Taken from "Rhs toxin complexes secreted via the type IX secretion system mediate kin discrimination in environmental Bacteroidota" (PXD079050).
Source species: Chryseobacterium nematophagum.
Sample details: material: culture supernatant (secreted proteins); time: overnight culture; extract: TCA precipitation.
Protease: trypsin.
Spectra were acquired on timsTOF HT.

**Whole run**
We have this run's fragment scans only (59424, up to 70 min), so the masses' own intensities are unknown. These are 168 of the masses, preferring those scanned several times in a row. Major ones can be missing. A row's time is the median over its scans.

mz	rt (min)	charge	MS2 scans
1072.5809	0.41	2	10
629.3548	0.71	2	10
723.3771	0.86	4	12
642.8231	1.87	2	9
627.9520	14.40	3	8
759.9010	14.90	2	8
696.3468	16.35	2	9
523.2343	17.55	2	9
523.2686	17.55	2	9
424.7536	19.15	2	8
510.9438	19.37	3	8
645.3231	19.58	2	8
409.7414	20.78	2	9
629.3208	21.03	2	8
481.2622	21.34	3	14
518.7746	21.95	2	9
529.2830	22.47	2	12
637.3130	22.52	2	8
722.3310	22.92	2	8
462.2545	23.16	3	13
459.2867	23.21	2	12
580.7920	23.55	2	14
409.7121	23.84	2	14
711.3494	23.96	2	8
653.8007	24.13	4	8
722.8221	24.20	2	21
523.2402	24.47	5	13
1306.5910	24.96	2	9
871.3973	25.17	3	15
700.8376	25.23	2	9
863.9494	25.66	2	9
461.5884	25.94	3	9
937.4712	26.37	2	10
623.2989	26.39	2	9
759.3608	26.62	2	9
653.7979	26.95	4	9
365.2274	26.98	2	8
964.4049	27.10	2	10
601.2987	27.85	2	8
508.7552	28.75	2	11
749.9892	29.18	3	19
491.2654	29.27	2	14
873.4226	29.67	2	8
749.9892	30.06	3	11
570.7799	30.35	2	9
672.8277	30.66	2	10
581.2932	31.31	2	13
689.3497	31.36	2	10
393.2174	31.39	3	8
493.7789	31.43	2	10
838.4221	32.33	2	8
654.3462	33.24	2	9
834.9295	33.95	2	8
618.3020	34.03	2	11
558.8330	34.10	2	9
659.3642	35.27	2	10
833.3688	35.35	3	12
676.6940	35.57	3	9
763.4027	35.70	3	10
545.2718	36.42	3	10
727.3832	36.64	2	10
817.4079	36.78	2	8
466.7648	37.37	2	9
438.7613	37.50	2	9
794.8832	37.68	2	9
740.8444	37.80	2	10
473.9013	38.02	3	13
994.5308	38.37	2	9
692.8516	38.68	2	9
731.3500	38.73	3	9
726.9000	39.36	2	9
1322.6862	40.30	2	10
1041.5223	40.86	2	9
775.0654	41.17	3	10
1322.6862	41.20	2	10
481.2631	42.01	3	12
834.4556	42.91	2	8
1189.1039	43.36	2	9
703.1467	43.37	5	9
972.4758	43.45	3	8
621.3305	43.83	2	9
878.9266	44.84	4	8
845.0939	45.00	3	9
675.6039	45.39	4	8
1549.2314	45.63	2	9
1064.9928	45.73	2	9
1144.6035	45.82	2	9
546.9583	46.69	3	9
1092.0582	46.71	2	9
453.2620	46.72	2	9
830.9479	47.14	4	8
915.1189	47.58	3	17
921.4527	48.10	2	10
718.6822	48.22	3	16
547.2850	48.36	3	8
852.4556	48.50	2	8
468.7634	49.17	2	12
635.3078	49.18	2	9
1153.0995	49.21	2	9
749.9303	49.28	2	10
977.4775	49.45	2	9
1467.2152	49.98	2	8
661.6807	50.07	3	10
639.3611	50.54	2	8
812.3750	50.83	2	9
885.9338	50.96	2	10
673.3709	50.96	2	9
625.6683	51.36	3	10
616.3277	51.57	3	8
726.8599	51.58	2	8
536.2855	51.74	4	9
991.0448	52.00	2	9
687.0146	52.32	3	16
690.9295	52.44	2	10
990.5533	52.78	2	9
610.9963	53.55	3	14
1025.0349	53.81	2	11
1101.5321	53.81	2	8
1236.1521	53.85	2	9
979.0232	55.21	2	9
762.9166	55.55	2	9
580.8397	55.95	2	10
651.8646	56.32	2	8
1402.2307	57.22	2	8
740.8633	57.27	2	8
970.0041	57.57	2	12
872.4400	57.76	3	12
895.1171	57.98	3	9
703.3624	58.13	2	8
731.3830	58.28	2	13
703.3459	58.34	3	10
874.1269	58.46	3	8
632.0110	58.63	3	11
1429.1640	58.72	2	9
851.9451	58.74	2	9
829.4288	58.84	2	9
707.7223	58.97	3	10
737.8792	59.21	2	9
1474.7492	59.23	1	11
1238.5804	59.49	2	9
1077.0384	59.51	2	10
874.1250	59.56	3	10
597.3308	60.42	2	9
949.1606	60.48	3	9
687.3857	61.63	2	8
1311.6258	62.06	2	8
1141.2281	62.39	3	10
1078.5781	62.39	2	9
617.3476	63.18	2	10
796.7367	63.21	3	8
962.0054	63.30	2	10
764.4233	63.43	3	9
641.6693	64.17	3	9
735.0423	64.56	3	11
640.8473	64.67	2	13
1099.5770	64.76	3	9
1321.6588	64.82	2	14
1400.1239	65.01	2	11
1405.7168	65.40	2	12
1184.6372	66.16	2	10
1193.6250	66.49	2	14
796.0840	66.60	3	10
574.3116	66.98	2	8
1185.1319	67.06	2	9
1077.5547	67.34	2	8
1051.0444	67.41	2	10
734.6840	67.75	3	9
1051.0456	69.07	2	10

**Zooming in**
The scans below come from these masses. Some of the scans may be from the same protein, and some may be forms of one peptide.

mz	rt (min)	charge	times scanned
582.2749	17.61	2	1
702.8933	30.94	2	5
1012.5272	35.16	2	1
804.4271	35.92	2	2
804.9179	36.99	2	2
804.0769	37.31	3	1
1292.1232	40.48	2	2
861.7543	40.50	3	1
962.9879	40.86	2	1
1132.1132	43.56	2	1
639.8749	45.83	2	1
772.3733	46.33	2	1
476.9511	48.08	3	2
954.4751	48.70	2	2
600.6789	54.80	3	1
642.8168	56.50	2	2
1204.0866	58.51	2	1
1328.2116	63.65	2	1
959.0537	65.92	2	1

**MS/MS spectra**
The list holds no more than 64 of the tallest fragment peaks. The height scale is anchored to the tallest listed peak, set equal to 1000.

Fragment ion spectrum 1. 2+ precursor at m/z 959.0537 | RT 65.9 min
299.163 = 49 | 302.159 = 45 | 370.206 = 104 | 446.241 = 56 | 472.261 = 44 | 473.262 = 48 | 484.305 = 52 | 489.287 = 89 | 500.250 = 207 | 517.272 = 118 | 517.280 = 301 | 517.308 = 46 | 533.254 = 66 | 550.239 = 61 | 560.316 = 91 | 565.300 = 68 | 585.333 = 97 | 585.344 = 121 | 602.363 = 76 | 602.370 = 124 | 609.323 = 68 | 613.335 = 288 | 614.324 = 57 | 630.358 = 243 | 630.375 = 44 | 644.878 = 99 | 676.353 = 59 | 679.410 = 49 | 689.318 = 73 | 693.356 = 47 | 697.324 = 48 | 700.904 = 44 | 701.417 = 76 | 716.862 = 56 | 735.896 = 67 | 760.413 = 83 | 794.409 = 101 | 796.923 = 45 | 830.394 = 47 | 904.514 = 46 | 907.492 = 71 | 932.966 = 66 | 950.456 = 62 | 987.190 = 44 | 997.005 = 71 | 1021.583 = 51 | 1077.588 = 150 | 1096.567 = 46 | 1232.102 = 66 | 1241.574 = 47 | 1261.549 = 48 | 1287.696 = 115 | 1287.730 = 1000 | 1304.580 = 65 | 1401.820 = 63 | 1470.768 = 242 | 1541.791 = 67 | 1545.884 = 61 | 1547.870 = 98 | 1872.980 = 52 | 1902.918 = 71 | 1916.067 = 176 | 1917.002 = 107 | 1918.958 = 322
Hits: {"ANALFLPIGIINAGIEYK": "highly likely"}
Source protein: DUF3575 domain-containing protein (D1632_07465, A0A3M7LBV8)
Fragment matches: 370.206 = b4, 446.241 = internal-NALF, 500.250 = b5-NH3, 517.280 = b5, 602.363 = a6, 609.323 = y5, 613.335 = b6-NH3, 630.358 = b6, 700.904 = y13++, 794.409 = y7, 907.492 = y8, 1077.588 = y10, 1287.730 = y12, 1547.870 = y14

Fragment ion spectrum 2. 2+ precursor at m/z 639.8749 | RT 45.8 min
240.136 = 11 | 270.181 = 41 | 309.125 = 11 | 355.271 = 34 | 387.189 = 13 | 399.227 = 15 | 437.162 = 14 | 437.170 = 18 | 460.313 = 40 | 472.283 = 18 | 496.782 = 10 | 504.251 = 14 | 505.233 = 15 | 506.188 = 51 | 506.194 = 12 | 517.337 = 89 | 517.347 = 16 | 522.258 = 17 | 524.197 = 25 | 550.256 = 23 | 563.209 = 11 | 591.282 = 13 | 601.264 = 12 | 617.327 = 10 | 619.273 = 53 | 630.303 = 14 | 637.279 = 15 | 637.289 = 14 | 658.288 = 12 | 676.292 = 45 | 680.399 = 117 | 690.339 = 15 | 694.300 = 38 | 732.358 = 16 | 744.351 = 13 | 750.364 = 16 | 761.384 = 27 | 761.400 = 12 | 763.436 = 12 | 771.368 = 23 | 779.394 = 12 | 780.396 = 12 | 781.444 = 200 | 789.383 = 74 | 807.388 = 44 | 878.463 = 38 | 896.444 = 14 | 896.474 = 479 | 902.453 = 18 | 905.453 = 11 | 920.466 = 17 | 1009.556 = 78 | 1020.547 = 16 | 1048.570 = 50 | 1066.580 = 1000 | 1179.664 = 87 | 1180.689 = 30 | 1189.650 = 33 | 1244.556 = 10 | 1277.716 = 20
Hits: {"VIGIDTYGSILK": "almost certain"}
Source protein: Pyridoxal-phosphate dependent enzyme (D1631_07835, A0A3M7TI18)
Fragment matches: 270.181 = b3, 355.271 = y3-H2O, 387.189 = internal-GIDT, 399.227 = internal-IGID, 437.170 = internal-DTYG, 460.313 = y4, 517.337 = y5, 680.399 = y6, 763.436 = y7-H2O, 781.444 = y7, 878.463 = y8-H2O, 896.474 = y8, 1009.556 = y9, 1048.570 = y10-H2O, 1066.580 = y10, 1179.664 = y11

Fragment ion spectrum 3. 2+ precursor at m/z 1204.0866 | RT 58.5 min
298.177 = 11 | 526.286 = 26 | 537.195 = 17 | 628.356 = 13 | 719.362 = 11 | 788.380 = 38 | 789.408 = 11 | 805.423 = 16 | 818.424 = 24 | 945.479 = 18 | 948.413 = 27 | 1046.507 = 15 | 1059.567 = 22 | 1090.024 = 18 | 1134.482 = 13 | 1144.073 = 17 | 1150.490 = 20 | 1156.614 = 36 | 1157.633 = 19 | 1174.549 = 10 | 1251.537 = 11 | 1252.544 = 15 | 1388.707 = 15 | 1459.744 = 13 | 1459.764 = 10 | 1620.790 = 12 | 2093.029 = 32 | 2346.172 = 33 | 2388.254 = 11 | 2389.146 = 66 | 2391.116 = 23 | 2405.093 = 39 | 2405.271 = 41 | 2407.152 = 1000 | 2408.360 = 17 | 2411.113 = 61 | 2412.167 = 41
Hits: {"LDSPIDFC(cam)AMTPLQVENSLEK": "almost certain"}
Source protein: Long-chain fatty acid--CoA ligase (D1632_16840, A0A3M7L8U8)
Fragment matches: 526.286 = b5, 719.362 = y6, 788.380 = b7, 818.424 = y7, 948.413 = b8, 1046.507 = y18++, 1059.567 = y9, 1090.024 = y19++, 1150.490 = b10, 1156.614 = y10, 1251.537 = b11, 1252.544 = b11 13C, 1388.707 = y12, 1459.744 = y13, 2407.152 = parent

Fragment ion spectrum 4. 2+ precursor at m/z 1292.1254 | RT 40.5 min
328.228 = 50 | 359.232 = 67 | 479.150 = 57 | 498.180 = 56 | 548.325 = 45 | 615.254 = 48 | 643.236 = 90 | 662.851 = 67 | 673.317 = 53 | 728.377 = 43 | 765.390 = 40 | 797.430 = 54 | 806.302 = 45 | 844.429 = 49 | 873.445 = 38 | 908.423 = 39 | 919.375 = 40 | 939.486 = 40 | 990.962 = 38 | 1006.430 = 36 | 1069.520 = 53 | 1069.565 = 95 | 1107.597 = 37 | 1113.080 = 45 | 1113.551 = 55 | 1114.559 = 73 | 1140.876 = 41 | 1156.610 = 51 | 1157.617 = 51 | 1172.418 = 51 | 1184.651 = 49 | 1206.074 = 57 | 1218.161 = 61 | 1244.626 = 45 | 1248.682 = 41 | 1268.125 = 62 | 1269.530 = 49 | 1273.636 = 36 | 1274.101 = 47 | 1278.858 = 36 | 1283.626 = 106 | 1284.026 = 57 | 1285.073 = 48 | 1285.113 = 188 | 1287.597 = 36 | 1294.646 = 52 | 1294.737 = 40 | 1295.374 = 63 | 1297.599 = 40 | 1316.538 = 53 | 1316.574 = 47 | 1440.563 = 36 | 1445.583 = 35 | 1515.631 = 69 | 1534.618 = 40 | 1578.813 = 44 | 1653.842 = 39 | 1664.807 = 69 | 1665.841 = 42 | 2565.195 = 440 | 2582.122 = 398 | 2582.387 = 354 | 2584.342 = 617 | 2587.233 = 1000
Hits: {"NEDHFYLSNGHISPVYYSTLAR": "highly likely"}
Source protein: Transketolase (D1632_15330, A0A3M7L8K1)
Fragment matches: 479.150 = b4-NH3, 615.254 = a5, 643.236 = b5, 806.302 = b6, 873.445 = y7, 1006.430 = b8, 1069.565 = y9, 1113.080 = y19++, 1156.610 = y10, 1157.617 = y10 13C, 1283.626 = parent-NH3++, 1664.807 = y15

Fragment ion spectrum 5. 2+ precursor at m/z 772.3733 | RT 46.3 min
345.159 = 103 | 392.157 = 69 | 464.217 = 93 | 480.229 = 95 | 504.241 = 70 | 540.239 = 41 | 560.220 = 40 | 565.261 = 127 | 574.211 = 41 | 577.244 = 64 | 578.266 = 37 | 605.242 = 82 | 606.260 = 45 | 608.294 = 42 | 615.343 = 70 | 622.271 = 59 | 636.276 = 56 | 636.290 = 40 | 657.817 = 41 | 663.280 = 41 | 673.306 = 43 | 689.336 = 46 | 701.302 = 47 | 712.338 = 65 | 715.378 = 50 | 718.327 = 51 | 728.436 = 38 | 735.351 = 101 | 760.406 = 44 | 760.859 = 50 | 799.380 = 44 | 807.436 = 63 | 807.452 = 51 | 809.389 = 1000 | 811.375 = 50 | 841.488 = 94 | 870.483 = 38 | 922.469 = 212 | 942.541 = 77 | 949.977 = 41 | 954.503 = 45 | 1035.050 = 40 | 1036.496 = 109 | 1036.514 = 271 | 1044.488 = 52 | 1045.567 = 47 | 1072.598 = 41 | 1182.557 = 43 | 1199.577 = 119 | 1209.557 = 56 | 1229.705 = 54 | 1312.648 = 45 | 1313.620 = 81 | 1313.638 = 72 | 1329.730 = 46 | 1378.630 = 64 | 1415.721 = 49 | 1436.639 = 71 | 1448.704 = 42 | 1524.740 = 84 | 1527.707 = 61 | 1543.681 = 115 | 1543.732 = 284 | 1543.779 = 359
Hits: {"VMNYNLPFTMEGK": "almost certain"}
Source protein: Transketolase (D1632_15330, A0A3M7L8K1)
Fragment matches: 345.159 = b3, 392.157 = internal-NYN, 464.217 = y4, 565.261 = y5, 605.242 = b5-NH3, 606.260 = internal-PFTME, 622.271 = b5, 663.280 = internal-PFTMEG, 712.338 = y6, 718.327 = b6-NH3, 735.351 = b6, 809.389 = y7, 922.469 = y8, 1036.514 = y9, 1182.557 = y10-NH3, 1199.577 = y10, 1313.620 = y11, 1543.732 = parent

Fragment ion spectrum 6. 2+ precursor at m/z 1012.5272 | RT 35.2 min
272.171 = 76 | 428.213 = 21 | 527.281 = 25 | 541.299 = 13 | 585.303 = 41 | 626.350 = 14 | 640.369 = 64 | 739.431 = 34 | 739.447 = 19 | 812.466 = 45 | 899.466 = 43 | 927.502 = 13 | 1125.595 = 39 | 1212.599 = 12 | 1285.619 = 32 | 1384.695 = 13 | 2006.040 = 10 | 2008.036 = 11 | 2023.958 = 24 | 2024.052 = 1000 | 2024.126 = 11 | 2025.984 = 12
Hits: {"AVGAEVIVC(cam)PTDVKPTDPR": "almost certain"}
Source protein: Pyridoxal-phosphate dependent enzyme (D1631_07835, A0A3M7TI18)
Fragment matches: 272.171 = y2, 428.213 = b5, 527.281 = b6, 541.299 = internal-PTDVK, 585.303 = y5, 640.369 = b7, 739.431 = b8, 812.466 = y7, 899.466 = b9, 927.502 = y8, 1125.595 = y10, 1212.599 = b12, 1285.619 = y11, 1384.695 = y12, 2024.052 = parent

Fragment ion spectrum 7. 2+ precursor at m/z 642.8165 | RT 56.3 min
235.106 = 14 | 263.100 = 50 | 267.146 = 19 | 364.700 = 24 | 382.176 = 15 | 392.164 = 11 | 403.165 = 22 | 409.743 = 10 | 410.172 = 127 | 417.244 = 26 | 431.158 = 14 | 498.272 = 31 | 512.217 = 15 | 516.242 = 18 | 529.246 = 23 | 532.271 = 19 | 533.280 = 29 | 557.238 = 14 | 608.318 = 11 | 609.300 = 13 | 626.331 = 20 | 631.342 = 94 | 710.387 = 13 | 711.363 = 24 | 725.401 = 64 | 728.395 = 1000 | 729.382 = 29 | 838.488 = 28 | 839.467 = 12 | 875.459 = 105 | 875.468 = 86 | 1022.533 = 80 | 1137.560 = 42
Hits: {"FDFFPVDELR": "almost certain"}
Source protein: Transketolase (D1632_15330, A0A3M7L8K1)
Fragment matches: 235.106 = a2, 263.100 = b2, 364.700 = y6++, 382.176 = a3, 392.164 = b3-H2O, 410.172 = b3, 417.244 = y3, 529.246 = a4, 532.271 = y4, 557.238 = b4, 631.342 = y5, 710.387 = y6-H2O, 711.363 = y6-NH3, 728.395 = y6, 875.459 = y7, 1022.533 = y8, 1137.560 = y9

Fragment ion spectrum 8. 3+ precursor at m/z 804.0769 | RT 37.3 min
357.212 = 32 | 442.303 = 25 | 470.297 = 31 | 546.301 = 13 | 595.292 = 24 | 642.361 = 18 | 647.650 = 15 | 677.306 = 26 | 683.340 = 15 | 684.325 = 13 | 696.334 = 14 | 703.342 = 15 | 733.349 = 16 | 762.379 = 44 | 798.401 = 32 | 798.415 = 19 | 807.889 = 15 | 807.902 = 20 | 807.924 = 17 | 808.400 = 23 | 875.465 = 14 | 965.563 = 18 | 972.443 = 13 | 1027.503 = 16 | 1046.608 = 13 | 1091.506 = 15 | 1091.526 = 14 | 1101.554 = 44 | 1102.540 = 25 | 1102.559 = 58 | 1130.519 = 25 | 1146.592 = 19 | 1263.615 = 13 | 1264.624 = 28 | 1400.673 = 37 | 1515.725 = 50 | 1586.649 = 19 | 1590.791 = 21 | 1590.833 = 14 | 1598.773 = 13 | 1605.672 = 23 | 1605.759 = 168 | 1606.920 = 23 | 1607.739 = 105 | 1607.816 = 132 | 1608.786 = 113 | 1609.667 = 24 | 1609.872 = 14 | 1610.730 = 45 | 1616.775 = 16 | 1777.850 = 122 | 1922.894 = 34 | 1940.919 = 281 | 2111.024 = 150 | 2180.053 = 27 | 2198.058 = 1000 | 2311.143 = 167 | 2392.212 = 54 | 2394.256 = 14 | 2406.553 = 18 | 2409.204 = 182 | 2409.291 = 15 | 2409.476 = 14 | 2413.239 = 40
Hits: {"VLSGIYYVNHYPELSENEKR": "almost certain"}
Source protein: WG repeat-containing protein (D1632_12980, A0A3M7L704)
Fragment matches: 357.212 = b4, 442.303 = a5, 470.297 = b5, 546.301 = y4, 762.379 = y6, 798.401 = parent-NH3+++, 807.902 = y13++, 808.400 = y13++ 13C, 875.465 = y7, 1027.503 = y16++, 1101.554 = y9, 1102.559 = y9 13C, 1146.592 = b10, 1264.624 = y10, 1515.725 = y12, 1777.850 = y14, 1922.894 = y15-H2O, 1940.919 = y15, 2111.024 = y17, 2180.053 = y18-H2O, 2198.058 = y18, 2311.143 = y19

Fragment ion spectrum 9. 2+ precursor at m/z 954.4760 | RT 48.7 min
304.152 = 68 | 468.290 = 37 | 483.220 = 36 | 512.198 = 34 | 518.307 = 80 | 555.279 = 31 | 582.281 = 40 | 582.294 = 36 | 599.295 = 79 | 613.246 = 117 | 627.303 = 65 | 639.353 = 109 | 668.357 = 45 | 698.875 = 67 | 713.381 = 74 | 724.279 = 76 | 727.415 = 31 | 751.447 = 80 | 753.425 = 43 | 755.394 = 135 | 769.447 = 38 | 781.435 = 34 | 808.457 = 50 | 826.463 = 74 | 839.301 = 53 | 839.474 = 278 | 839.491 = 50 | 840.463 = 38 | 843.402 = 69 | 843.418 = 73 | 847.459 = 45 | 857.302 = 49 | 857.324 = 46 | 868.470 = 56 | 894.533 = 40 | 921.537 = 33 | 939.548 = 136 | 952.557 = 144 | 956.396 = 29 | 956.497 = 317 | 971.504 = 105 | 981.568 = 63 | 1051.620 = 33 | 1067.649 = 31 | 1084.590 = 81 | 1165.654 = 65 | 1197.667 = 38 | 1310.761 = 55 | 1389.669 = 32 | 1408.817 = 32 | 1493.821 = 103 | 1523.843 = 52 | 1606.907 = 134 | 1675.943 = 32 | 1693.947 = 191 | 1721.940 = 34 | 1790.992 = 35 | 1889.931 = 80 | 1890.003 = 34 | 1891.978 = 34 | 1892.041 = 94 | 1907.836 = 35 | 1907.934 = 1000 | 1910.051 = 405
Hits: {"(pyro)-QIDGDTEDVLSLGNLHAK": "highly likely"}
Source protein: Transketolase (D1632_15330, A0A3M7L8K1)
Fragment matches: 468.290 = y4, 512.198 = b5, 613.246 = b6, 639.353 = y6, 698.875 = y13++, 724.279 = b7-H2O, 839.301 = b8-H2O, 839.474 = y8, 857.324 = b8, 952.557 = y9, 956.396 = b9, 1051.620 = y10, 1907.934 = parent

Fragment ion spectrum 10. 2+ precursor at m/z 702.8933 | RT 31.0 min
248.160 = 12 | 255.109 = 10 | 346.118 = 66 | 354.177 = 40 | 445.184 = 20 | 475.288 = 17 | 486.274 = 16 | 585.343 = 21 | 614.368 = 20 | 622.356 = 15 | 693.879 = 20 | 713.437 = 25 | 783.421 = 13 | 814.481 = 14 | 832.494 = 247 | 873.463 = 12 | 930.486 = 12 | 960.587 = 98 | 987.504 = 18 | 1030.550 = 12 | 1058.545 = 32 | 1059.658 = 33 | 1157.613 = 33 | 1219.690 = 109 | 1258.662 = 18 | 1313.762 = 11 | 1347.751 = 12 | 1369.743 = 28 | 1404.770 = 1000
Hits: none found

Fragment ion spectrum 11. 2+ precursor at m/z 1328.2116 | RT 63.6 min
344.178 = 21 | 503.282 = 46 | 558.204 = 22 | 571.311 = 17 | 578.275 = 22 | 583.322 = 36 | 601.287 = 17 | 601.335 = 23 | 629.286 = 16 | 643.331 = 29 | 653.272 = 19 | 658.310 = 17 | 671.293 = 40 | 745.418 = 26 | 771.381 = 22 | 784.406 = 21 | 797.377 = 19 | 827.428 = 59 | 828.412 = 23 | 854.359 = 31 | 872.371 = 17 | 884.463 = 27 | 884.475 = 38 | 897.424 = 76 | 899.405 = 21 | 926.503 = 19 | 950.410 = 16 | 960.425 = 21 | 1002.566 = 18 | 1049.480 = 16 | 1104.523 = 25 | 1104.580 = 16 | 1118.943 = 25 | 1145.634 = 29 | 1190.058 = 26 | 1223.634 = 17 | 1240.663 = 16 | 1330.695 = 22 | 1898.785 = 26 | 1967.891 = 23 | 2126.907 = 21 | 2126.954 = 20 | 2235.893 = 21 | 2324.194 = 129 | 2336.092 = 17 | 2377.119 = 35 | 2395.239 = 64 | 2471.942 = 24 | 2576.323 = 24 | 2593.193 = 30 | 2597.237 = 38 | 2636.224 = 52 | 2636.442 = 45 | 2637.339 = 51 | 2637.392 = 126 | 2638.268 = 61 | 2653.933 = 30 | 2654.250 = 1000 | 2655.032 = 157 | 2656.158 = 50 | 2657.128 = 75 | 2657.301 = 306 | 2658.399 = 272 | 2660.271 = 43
Hits: {"IFAPNLNDEILQTNDLVEIINEK": "about even"}
Source protein: Long-chain fatty acid--CoA ligase (D1632_16840, A0A3M7L8U8), if the peptide is right
Fragment matches: 503.282 = y4, 745.418 = y6, 1223.634 = b11-NH3, 1240.663 = b11, 2324.194 = y20, 2395.239 = y21

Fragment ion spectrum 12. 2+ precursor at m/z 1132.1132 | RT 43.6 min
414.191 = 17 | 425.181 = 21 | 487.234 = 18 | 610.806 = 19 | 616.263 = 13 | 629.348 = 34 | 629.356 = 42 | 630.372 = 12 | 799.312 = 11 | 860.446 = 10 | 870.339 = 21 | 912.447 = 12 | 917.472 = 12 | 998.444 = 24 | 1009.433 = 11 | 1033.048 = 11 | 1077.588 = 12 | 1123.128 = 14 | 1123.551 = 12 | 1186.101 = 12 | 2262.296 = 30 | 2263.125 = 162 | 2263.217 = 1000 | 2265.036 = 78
Hits: {"SAHEMGADAKPIIISIPTLNGK": "about even"}
Source protein: T9SS C-terminal target domain-containing protein (D1632_17445, A0A3M7L9E5), if the peptide is right
Fragment matches: 425.181 = b4, 799.312 = b8, 870.339 = b9, 998.444 = b10, 2263.217 = parent

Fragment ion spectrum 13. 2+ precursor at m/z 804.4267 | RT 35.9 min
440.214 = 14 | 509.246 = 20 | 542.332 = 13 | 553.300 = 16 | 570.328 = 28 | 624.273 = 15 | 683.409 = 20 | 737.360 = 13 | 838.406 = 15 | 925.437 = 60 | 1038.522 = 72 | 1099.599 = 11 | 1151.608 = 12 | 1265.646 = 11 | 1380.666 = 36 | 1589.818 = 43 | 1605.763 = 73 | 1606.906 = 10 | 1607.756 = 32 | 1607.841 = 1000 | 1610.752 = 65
Hits: {"KVDNIISTIDYNGR": "almost certain"}
Source protein: Transketolase (D1632_15330, A0A3M7L8K1)
Fragment matches: 440.214 = b4-NH3, 509.246 = y4, 542.332 = a5, 553.300 = b5-NH3, 570.328 = b5, 624.273 = y5, 683.409 = b6, 737.360 = y6, 838.406 = y7, 925.437 = y8, 1038.522 = y9, 1099.599 = b10, 1151.608 = y10, 1265.646 = y11, 1380.666 = y12, 1607.841 = parent

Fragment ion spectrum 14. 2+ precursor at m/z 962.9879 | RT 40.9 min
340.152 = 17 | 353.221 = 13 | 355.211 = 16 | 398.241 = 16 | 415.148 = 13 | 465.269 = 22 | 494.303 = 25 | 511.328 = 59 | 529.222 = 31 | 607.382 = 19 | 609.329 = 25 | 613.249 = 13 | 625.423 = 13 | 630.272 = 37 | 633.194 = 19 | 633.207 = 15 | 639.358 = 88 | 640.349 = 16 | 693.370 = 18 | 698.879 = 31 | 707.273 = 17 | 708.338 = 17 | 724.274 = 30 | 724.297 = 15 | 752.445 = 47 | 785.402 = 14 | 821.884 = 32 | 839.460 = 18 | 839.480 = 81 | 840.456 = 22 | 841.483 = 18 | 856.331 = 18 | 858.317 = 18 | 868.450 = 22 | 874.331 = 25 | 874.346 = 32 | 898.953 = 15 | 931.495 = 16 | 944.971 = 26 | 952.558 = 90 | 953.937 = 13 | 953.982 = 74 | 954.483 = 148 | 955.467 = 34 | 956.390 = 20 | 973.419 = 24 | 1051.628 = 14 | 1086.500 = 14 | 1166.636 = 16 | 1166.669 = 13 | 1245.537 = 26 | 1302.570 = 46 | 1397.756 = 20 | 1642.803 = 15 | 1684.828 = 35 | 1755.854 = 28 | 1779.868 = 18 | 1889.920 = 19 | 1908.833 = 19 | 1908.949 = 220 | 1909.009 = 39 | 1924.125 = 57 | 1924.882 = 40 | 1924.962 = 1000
Compared with scan 9, the neutral mass is about 17.02 Da heavier. Recurring here: scan 9's y6, y8, y9, y10 and y13++. Shifted by that mass: that scan's b5 to 529.222, b6 to 630.272, b8 to 874.346, b9 to 973.419.
Hits: {"QIDGDTEDVLSLGNLHAK": "almost certain"}
Source protein: Transketolase (D1632_15330, A0A3M7L8K1)
Fragment matches: 340.152 = b3-NH3, 355.211 = y3, 398.241 = internal-LGNL, 529.222 = b5, 613.249 = b6-NH3, 630.272 = b6, 639.358 = y6, 698.879 = y13++, 752.445 = y7, 839.480 = y8, 856.331 = b8-H2O, 874.346 = b8, 898.953 = y17++, 952.558 = y9, 953.982 = parent-H2O++, 954.483 = parent-NH3++, 956.390 = b9-NH3, 973.419 = b9, 1051.628 = y10, 1086.500 = b10, 1166.669 = y11, 1779.868 = y17-NH3, 1924.962 = parent

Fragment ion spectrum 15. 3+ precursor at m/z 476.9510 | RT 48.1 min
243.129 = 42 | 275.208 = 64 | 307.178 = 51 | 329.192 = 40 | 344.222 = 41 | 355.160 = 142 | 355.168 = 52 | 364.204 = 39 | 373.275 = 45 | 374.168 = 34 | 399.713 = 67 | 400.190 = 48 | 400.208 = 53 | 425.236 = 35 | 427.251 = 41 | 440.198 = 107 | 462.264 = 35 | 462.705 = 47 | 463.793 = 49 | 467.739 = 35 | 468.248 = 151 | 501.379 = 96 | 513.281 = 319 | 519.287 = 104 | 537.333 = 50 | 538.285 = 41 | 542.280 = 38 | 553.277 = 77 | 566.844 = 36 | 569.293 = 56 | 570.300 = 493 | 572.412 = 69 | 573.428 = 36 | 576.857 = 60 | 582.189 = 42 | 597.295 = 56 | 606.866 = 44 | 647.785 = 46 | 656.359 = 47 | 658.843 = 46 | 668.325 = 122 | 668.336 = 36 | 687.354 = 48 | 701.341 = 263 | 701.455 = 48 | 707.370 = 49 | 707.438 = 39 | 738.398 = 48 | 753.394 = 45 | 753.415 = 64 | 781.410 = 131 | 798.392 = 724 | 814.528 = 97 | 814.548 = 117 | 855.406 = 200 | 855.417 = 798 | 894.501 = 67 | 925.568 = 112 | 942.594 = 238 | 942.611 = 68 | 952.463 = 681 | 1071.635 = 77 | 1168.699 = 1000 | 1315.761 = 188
Hits: {"IFPEQLEALIKK": "almost certain"}
Source protein: Long-chain fatty acid--CoA ligase (D1632_16840, A0A3M7L8U8)
Fragment matches: 275.208 = y2, 355.160 = internal-PEQ, 374.168 = internal-FPE, 468.248 = internal-PEQL, 501.379 = y4, 572.412 = y5, 597.295 = b5-H2O, 668.325 = internal-PEQLEA, 701.455 = y6, 814.548 = y7, 925.568 = y8-NH3, 942.594 = y8, 1071.635 = y9, 1168.699 = y10, 1315.761 = y11

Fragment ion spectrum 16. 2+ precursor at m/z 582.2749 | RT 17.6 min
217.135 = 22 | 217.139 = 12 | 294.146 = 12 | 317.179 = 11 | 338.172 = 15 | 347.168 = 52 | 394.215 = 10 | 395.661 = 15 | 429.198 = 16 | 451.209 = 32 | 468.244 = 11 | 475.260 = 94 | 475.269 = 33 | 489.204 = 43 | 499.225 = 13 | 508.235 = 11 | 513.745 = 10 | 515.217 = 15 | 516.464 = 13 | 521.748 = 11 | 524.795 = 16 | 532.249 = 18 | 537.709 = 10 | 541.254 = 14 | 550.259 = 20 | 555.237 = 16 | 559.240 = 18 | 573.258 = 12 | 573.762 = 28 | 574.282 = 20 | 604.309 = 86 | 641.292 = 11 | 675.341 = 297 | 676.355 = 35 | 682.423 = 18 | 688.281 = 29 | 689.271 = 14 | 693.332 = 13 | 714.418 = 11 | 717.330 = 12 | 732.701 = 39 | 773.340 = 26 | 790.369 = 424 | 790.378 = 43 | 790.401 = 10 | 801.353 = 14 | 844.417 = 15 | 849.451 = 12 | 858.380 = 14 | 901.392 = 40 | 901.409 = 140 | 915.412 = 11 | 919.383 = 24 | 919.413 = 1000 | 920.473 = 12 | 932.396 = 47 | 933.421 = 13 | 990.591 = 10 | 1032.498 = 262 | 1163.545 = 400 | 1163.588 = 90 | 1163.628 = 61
Hits: {"MIEDAEKDGR": "almost certain"}
Source protein: Pyridoxal-phosphate dependent enzyme (D1631_07835, A0A3M7TI18)
Fragment matches: 217.139 = a2, 294.146 = y5-NH3++, 338.172 = y6++, 347.168 = y3, 429.198 = internal-IEDA, 451.209 = y8-H2O++, 475.260 = y4, 489.204 = b4, 508.235 = y9-NH3++, 573.258 = parent-H2O++, 573.762 = parent-NH3++, 604.309 = y5, 675.341 = y6, 689.271 = b6, 773.340 = y7-NH3, 790.369 = y7, 901.409 = y8-H2O, 919.413 = y8, 932.396 = b8, 1032.498 = y9

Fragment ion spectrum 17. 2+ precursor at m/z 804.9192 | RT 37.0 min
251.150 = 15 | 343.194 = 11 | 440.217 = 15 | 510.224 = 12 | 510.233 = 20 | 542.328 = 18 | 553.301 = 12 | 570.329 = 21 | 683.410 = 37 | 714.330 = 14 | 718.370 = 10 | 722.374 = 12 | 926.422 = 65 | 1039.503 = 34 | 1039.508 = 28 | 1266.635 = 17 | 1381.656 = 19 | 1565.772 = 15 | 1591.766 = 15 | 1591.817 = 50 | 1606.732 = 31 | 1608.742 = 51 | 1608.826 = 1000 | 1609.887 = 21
Compared with scan 13, the neutral mass is about 0.99 Da heavier. Recurring here: scan 13's b5 and b6. Moved by the same mass: that scan's y4 to 510.233, y8 to 926.422, y9 to 1039.503, y11 to 1266.635, y12 to 1381.656.
Hits: {"KVDNIISTIDYN(deam)GR": "more likely than not"}
Source protein: Transketolase (D1632_15330, A0A3M7L8K1), if the peptide is right
Fragment matches: 343.194 = b3, 440.217 = b4-NH3, 510.233 = y4, 542.328 = a5, 553.301 = b5-NH3, 570.329 = b5, 683.410 = b6, 926.422 = y8, 1039.503 = y9, 1266.635 = y11, 1381.656 = y12, 1608.826 = parent

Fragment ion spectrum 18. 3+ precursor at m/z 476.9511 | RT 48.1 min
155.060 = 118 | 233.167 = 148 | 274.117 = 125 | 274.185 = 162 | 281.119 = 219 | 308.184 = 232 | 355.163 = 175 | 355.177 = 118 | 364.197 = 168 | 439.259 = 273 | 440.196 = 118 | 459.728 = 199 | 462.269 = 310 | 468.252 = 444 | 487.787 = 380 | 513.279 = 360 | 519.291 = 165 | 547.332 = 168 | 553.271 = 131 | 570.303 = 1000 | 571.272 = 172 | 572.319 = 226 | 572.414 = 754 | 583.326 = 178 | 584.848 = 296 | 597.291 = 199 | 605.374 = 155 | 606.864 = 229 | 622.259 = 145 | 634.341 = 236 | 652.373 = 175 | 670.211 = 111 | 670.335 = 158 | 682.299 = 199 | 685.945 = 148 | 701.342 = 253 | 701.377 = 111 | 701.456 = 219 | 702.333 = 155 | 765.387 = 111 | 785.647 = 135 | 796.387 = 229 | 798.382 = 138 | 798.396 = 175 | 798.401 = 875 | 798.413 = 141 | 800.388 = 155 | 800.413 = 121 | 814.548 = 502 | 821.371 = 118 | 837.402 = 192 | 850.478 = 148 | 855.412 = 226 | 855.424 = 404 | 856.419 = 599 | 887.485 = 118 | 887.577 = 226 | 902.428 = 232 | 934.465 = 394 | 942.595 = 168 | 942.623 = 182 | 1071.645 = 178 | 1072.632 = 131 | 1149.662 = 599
Same precursor as scan 15 and at about the same time. Recurring here: scan 15's y5, y6, y7, y8 and y9.
Hits: {"IFPEQLEALIKK": "highly likely"}
Source protein: Long-chain fatty acid--CoA ligase (D1632_16840, A0A3M7L8U8)
Fragment matches: 233.167 = a2, 439.259 = y11+++, 572.414 = y5, 584.848 = y10++, 701.456 = y6, 814.548 = y7, 942.595 = y8, 1071.645 = y9

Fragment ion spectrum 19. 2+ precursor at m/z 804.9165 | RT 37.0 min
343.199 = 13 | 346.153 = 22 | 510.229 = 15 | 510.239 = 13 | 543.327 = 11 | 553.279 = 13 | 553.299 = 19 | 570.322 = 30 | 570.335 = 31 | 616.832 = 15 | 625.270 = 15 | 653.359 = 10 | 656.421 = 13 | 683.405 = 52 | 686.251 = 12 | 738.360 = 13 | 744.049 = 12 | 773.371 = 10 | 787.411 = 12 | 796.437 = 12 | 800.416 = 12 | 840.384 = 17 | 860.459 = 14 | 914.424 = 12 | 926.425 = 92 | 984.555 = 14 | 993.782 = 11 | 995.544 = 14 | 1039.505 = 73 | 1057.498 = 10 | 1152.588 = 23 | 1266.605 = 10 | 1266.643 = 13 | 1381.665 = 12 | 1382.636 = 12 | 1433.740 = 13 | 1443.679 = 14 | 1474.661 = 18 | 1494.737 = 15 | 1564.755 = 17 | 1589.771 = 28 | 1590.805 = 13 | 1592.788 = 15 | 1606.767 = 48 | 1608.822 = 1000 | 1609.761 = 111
Against scan 13, the neutral mass is about 0.98 Da heavier. Recurring here: scan 13's b5 and b6. Moved by the same mass: that scan's y4 to 510.229, y8 to 926.425, y9 to 1039.505, y10 to 1152.588, y11 to 1266.643.
Hits: {"KVDNIISTIDYN(deam)GR": "highly likely"}
Source protein: Transketolase (D1632_15330, A0A3M7L8K1)
Fragment matches: 343.199 = b3, 510.229 = y4, 553.299 = b5-NH3, 570.322 = b5, 625.270 = y5, 683.405 = b6, 926.425 = y8, 984.555 = b9, 1039.505 = y9, 1152.588 = y10, 1266.643 = y11, 1381.665 = y12, 1608.822 = parent

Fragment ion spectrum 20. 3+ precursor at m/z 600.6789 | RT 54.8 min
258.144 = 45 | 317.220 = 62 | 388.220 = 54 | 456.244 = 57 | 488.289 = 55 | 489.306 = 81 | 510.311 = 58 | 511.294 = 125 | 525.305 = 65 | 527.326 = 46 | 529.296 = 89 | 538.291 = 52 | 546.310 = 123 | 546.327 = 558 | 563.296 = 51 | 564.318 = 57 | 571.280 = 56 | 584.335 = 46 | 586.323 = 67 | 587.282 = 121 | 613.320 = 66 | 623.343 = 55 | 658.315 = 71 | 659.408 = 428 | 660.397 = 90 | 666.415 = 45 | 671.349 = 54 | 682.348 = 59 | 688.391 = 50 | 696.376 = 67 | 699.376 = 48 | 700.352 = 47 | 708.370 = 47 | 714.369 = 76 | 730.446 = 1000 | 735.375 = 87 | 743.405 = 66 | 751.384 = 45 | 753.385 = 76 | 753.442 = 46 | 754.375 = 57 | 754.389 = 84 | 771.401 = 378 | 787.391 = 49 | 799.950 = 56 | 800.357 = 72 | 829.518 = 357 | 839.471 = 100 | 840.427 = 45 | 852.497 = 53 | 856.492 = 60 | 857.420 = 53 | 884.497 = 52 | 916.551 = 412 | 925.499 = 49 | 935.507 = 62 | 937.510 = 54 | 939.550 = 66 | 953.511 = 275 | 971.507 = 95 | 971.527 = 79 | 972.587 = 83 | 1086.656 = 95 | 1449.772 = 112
Hits: {"IASGSLGQGLSVALGTALGK": "almost certain"}
Source protein: Transketolase (D1632_15330, A0A3M7L8K1)
Fragment matches: 258.144 = internal-GSL, 317.220 = y3, 489.306 = y5, 511.294 = b6-H2O, 529.296 = b6, 546.327 = y6, 586.323 = b7, 659.408 = y7, 696.376 = b8-H2O, 730.446 = y8, 743.405 = a9, 753.385 = b9-H2O, 754.375 = b9-NH3, 771.401 = b9, 799.950 = y18-NH3++, 829.518 = y9, 856.492 = a10, 884.497 = b10, 916.551 = y10, 953.511 = b11-H2O, 971.507 = b11, 1086.656 = y12

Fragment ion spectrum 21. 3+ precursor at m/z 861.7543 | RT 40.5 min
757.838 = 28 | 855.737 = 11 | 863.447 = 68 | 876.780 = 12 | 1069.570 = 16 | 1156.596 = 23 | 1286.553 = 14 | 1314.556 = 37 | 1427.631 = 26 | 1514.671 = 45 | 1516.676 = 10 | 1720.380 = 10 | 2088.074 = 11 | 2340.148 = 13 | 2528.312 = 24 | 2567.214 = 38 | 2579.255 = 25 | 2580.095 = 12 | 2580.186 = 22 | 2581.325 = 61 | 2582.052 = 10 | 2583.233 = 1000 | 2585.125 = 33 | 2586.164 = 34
Hits: {"NEDHFYLSNGHISPVYYSTLAR": "about even"}
Source protein: Transketolase (D1632_15330, A0A3M7L8K1), if the peptide is right
Fragment matches: 757.838 = b13++, 1069.570 = y9, 1156.596 = y10, 1286.553 = a11, 1314.556 = b11, 1427.631 = b12, 1514.671 = b13, 2088.074 = y18, 2340.148 = y20, 2583.233 = parent

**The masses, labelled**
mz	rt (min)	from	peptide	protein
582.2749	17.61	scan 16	MIEDAEKDGR	Pyridoxal-phosphate dependent enzyme (A0A3M7TI18)
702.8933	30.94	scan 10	no label	-
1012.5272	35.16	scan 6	AVGAEVIVC(cam)PTDVKPTDPR	Pyridoxal-phosphate dependent enzyme (A0A3M7TI18)
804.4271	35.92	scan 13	KVDNIISTIDYNGR	Transketolase (A0A3M7L8K1)
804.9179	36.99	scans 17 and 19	KVDNIISTIDYN(deam)GR	Transketolase (A0A3M7L8K1)
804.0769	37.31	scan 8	VLSGIYYVNHYPELSENEKR	WG repeat-containing protein (A0A3M7L704)
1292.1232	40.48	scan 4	NEDHFYLSNGHISPVYYSTLAR	Transketolase (A0A3M7L8K1)
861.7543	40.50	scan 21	NEDHFYLSNGHISPVYYSTLAR (uncertain)	Transketolase (A0A3M7L8K1), if the peptide is right
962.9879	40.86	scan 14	QIDGDTEDVLSLGNLHAK	Transketolase (A0A3M7L8K1)
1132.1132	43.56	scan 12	SAHEMGADAKPIIISIPTLNGK (uncertain)	T9SS C-terminal target domain-containing protein (A0A3M7L9E5), if the peptide is right
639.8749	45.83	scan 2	VIGIDTYGSILK	Pyridoxal-phosphate dependent enzyme (A0A3M7TI18)
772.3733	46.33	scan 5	VMNYNLPFTMEGK	Transketolase (A0A3M7L8K1)
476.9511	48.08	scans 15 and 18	IFPEQLEALIKK	Long-chain fatty acid--CoA ligase (A0A3M7L8U8)
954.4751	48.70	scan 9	(pyro)-QIDGDTEDVLSLGNLHAK	Transketolase (A0A3M7L8K1)
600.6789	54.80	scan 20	IASGSLGQGLSVALGTALGK	Transketolase (A0A3M7L8K1)
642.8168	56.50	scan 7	FDFFPVDELR	Transketolase (A0A3M7L8K1)
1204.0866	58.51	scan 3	LDSPIDFC(cam)AMTPLQVENSLEK	Long-chain fatty acid--CoA ligase (A0A3M7L8U8)
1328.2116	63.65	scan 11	IFAPNLNDEILQTNDLVEIINEK (uncertain)	Long-chain fatty acid--CoA ligase (A0A3M7L8U8), if the peptide is right
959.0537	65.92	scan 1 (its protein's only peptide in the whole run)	ANALFLPIGIINAGIEYK	DUF3575 domain-containing protein (A0A3M7LBV8) (rests on one peptide)

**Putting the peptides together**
- Scans 2, 6 and 16: 3 peptides of Pyridoxal-phosphate dependent enzyme (D1631_07835, A0A3M7TI18). These scans cover residues 52-61, 109-127 and 203-214 of its 327 residues.
- Scans 3, 15 and 18: 2 peptides of Long-chain fatty acid--CoA ligase (D1632_16840, A0A3M7L8U8). These scans cover residues 115-135 and 253-264 of its 341 residues. Scan 11 may belong here too.
- Scans 4, 5, 7, 9, 13, 14, 19 and 20: 6 peptides of Transketolase (D1632_15330, A0A3M7L8K1). These scans cover residues 48-92, 116-135 and 169-200 of its 283 residues. Scans 17 and 21 may belong here too.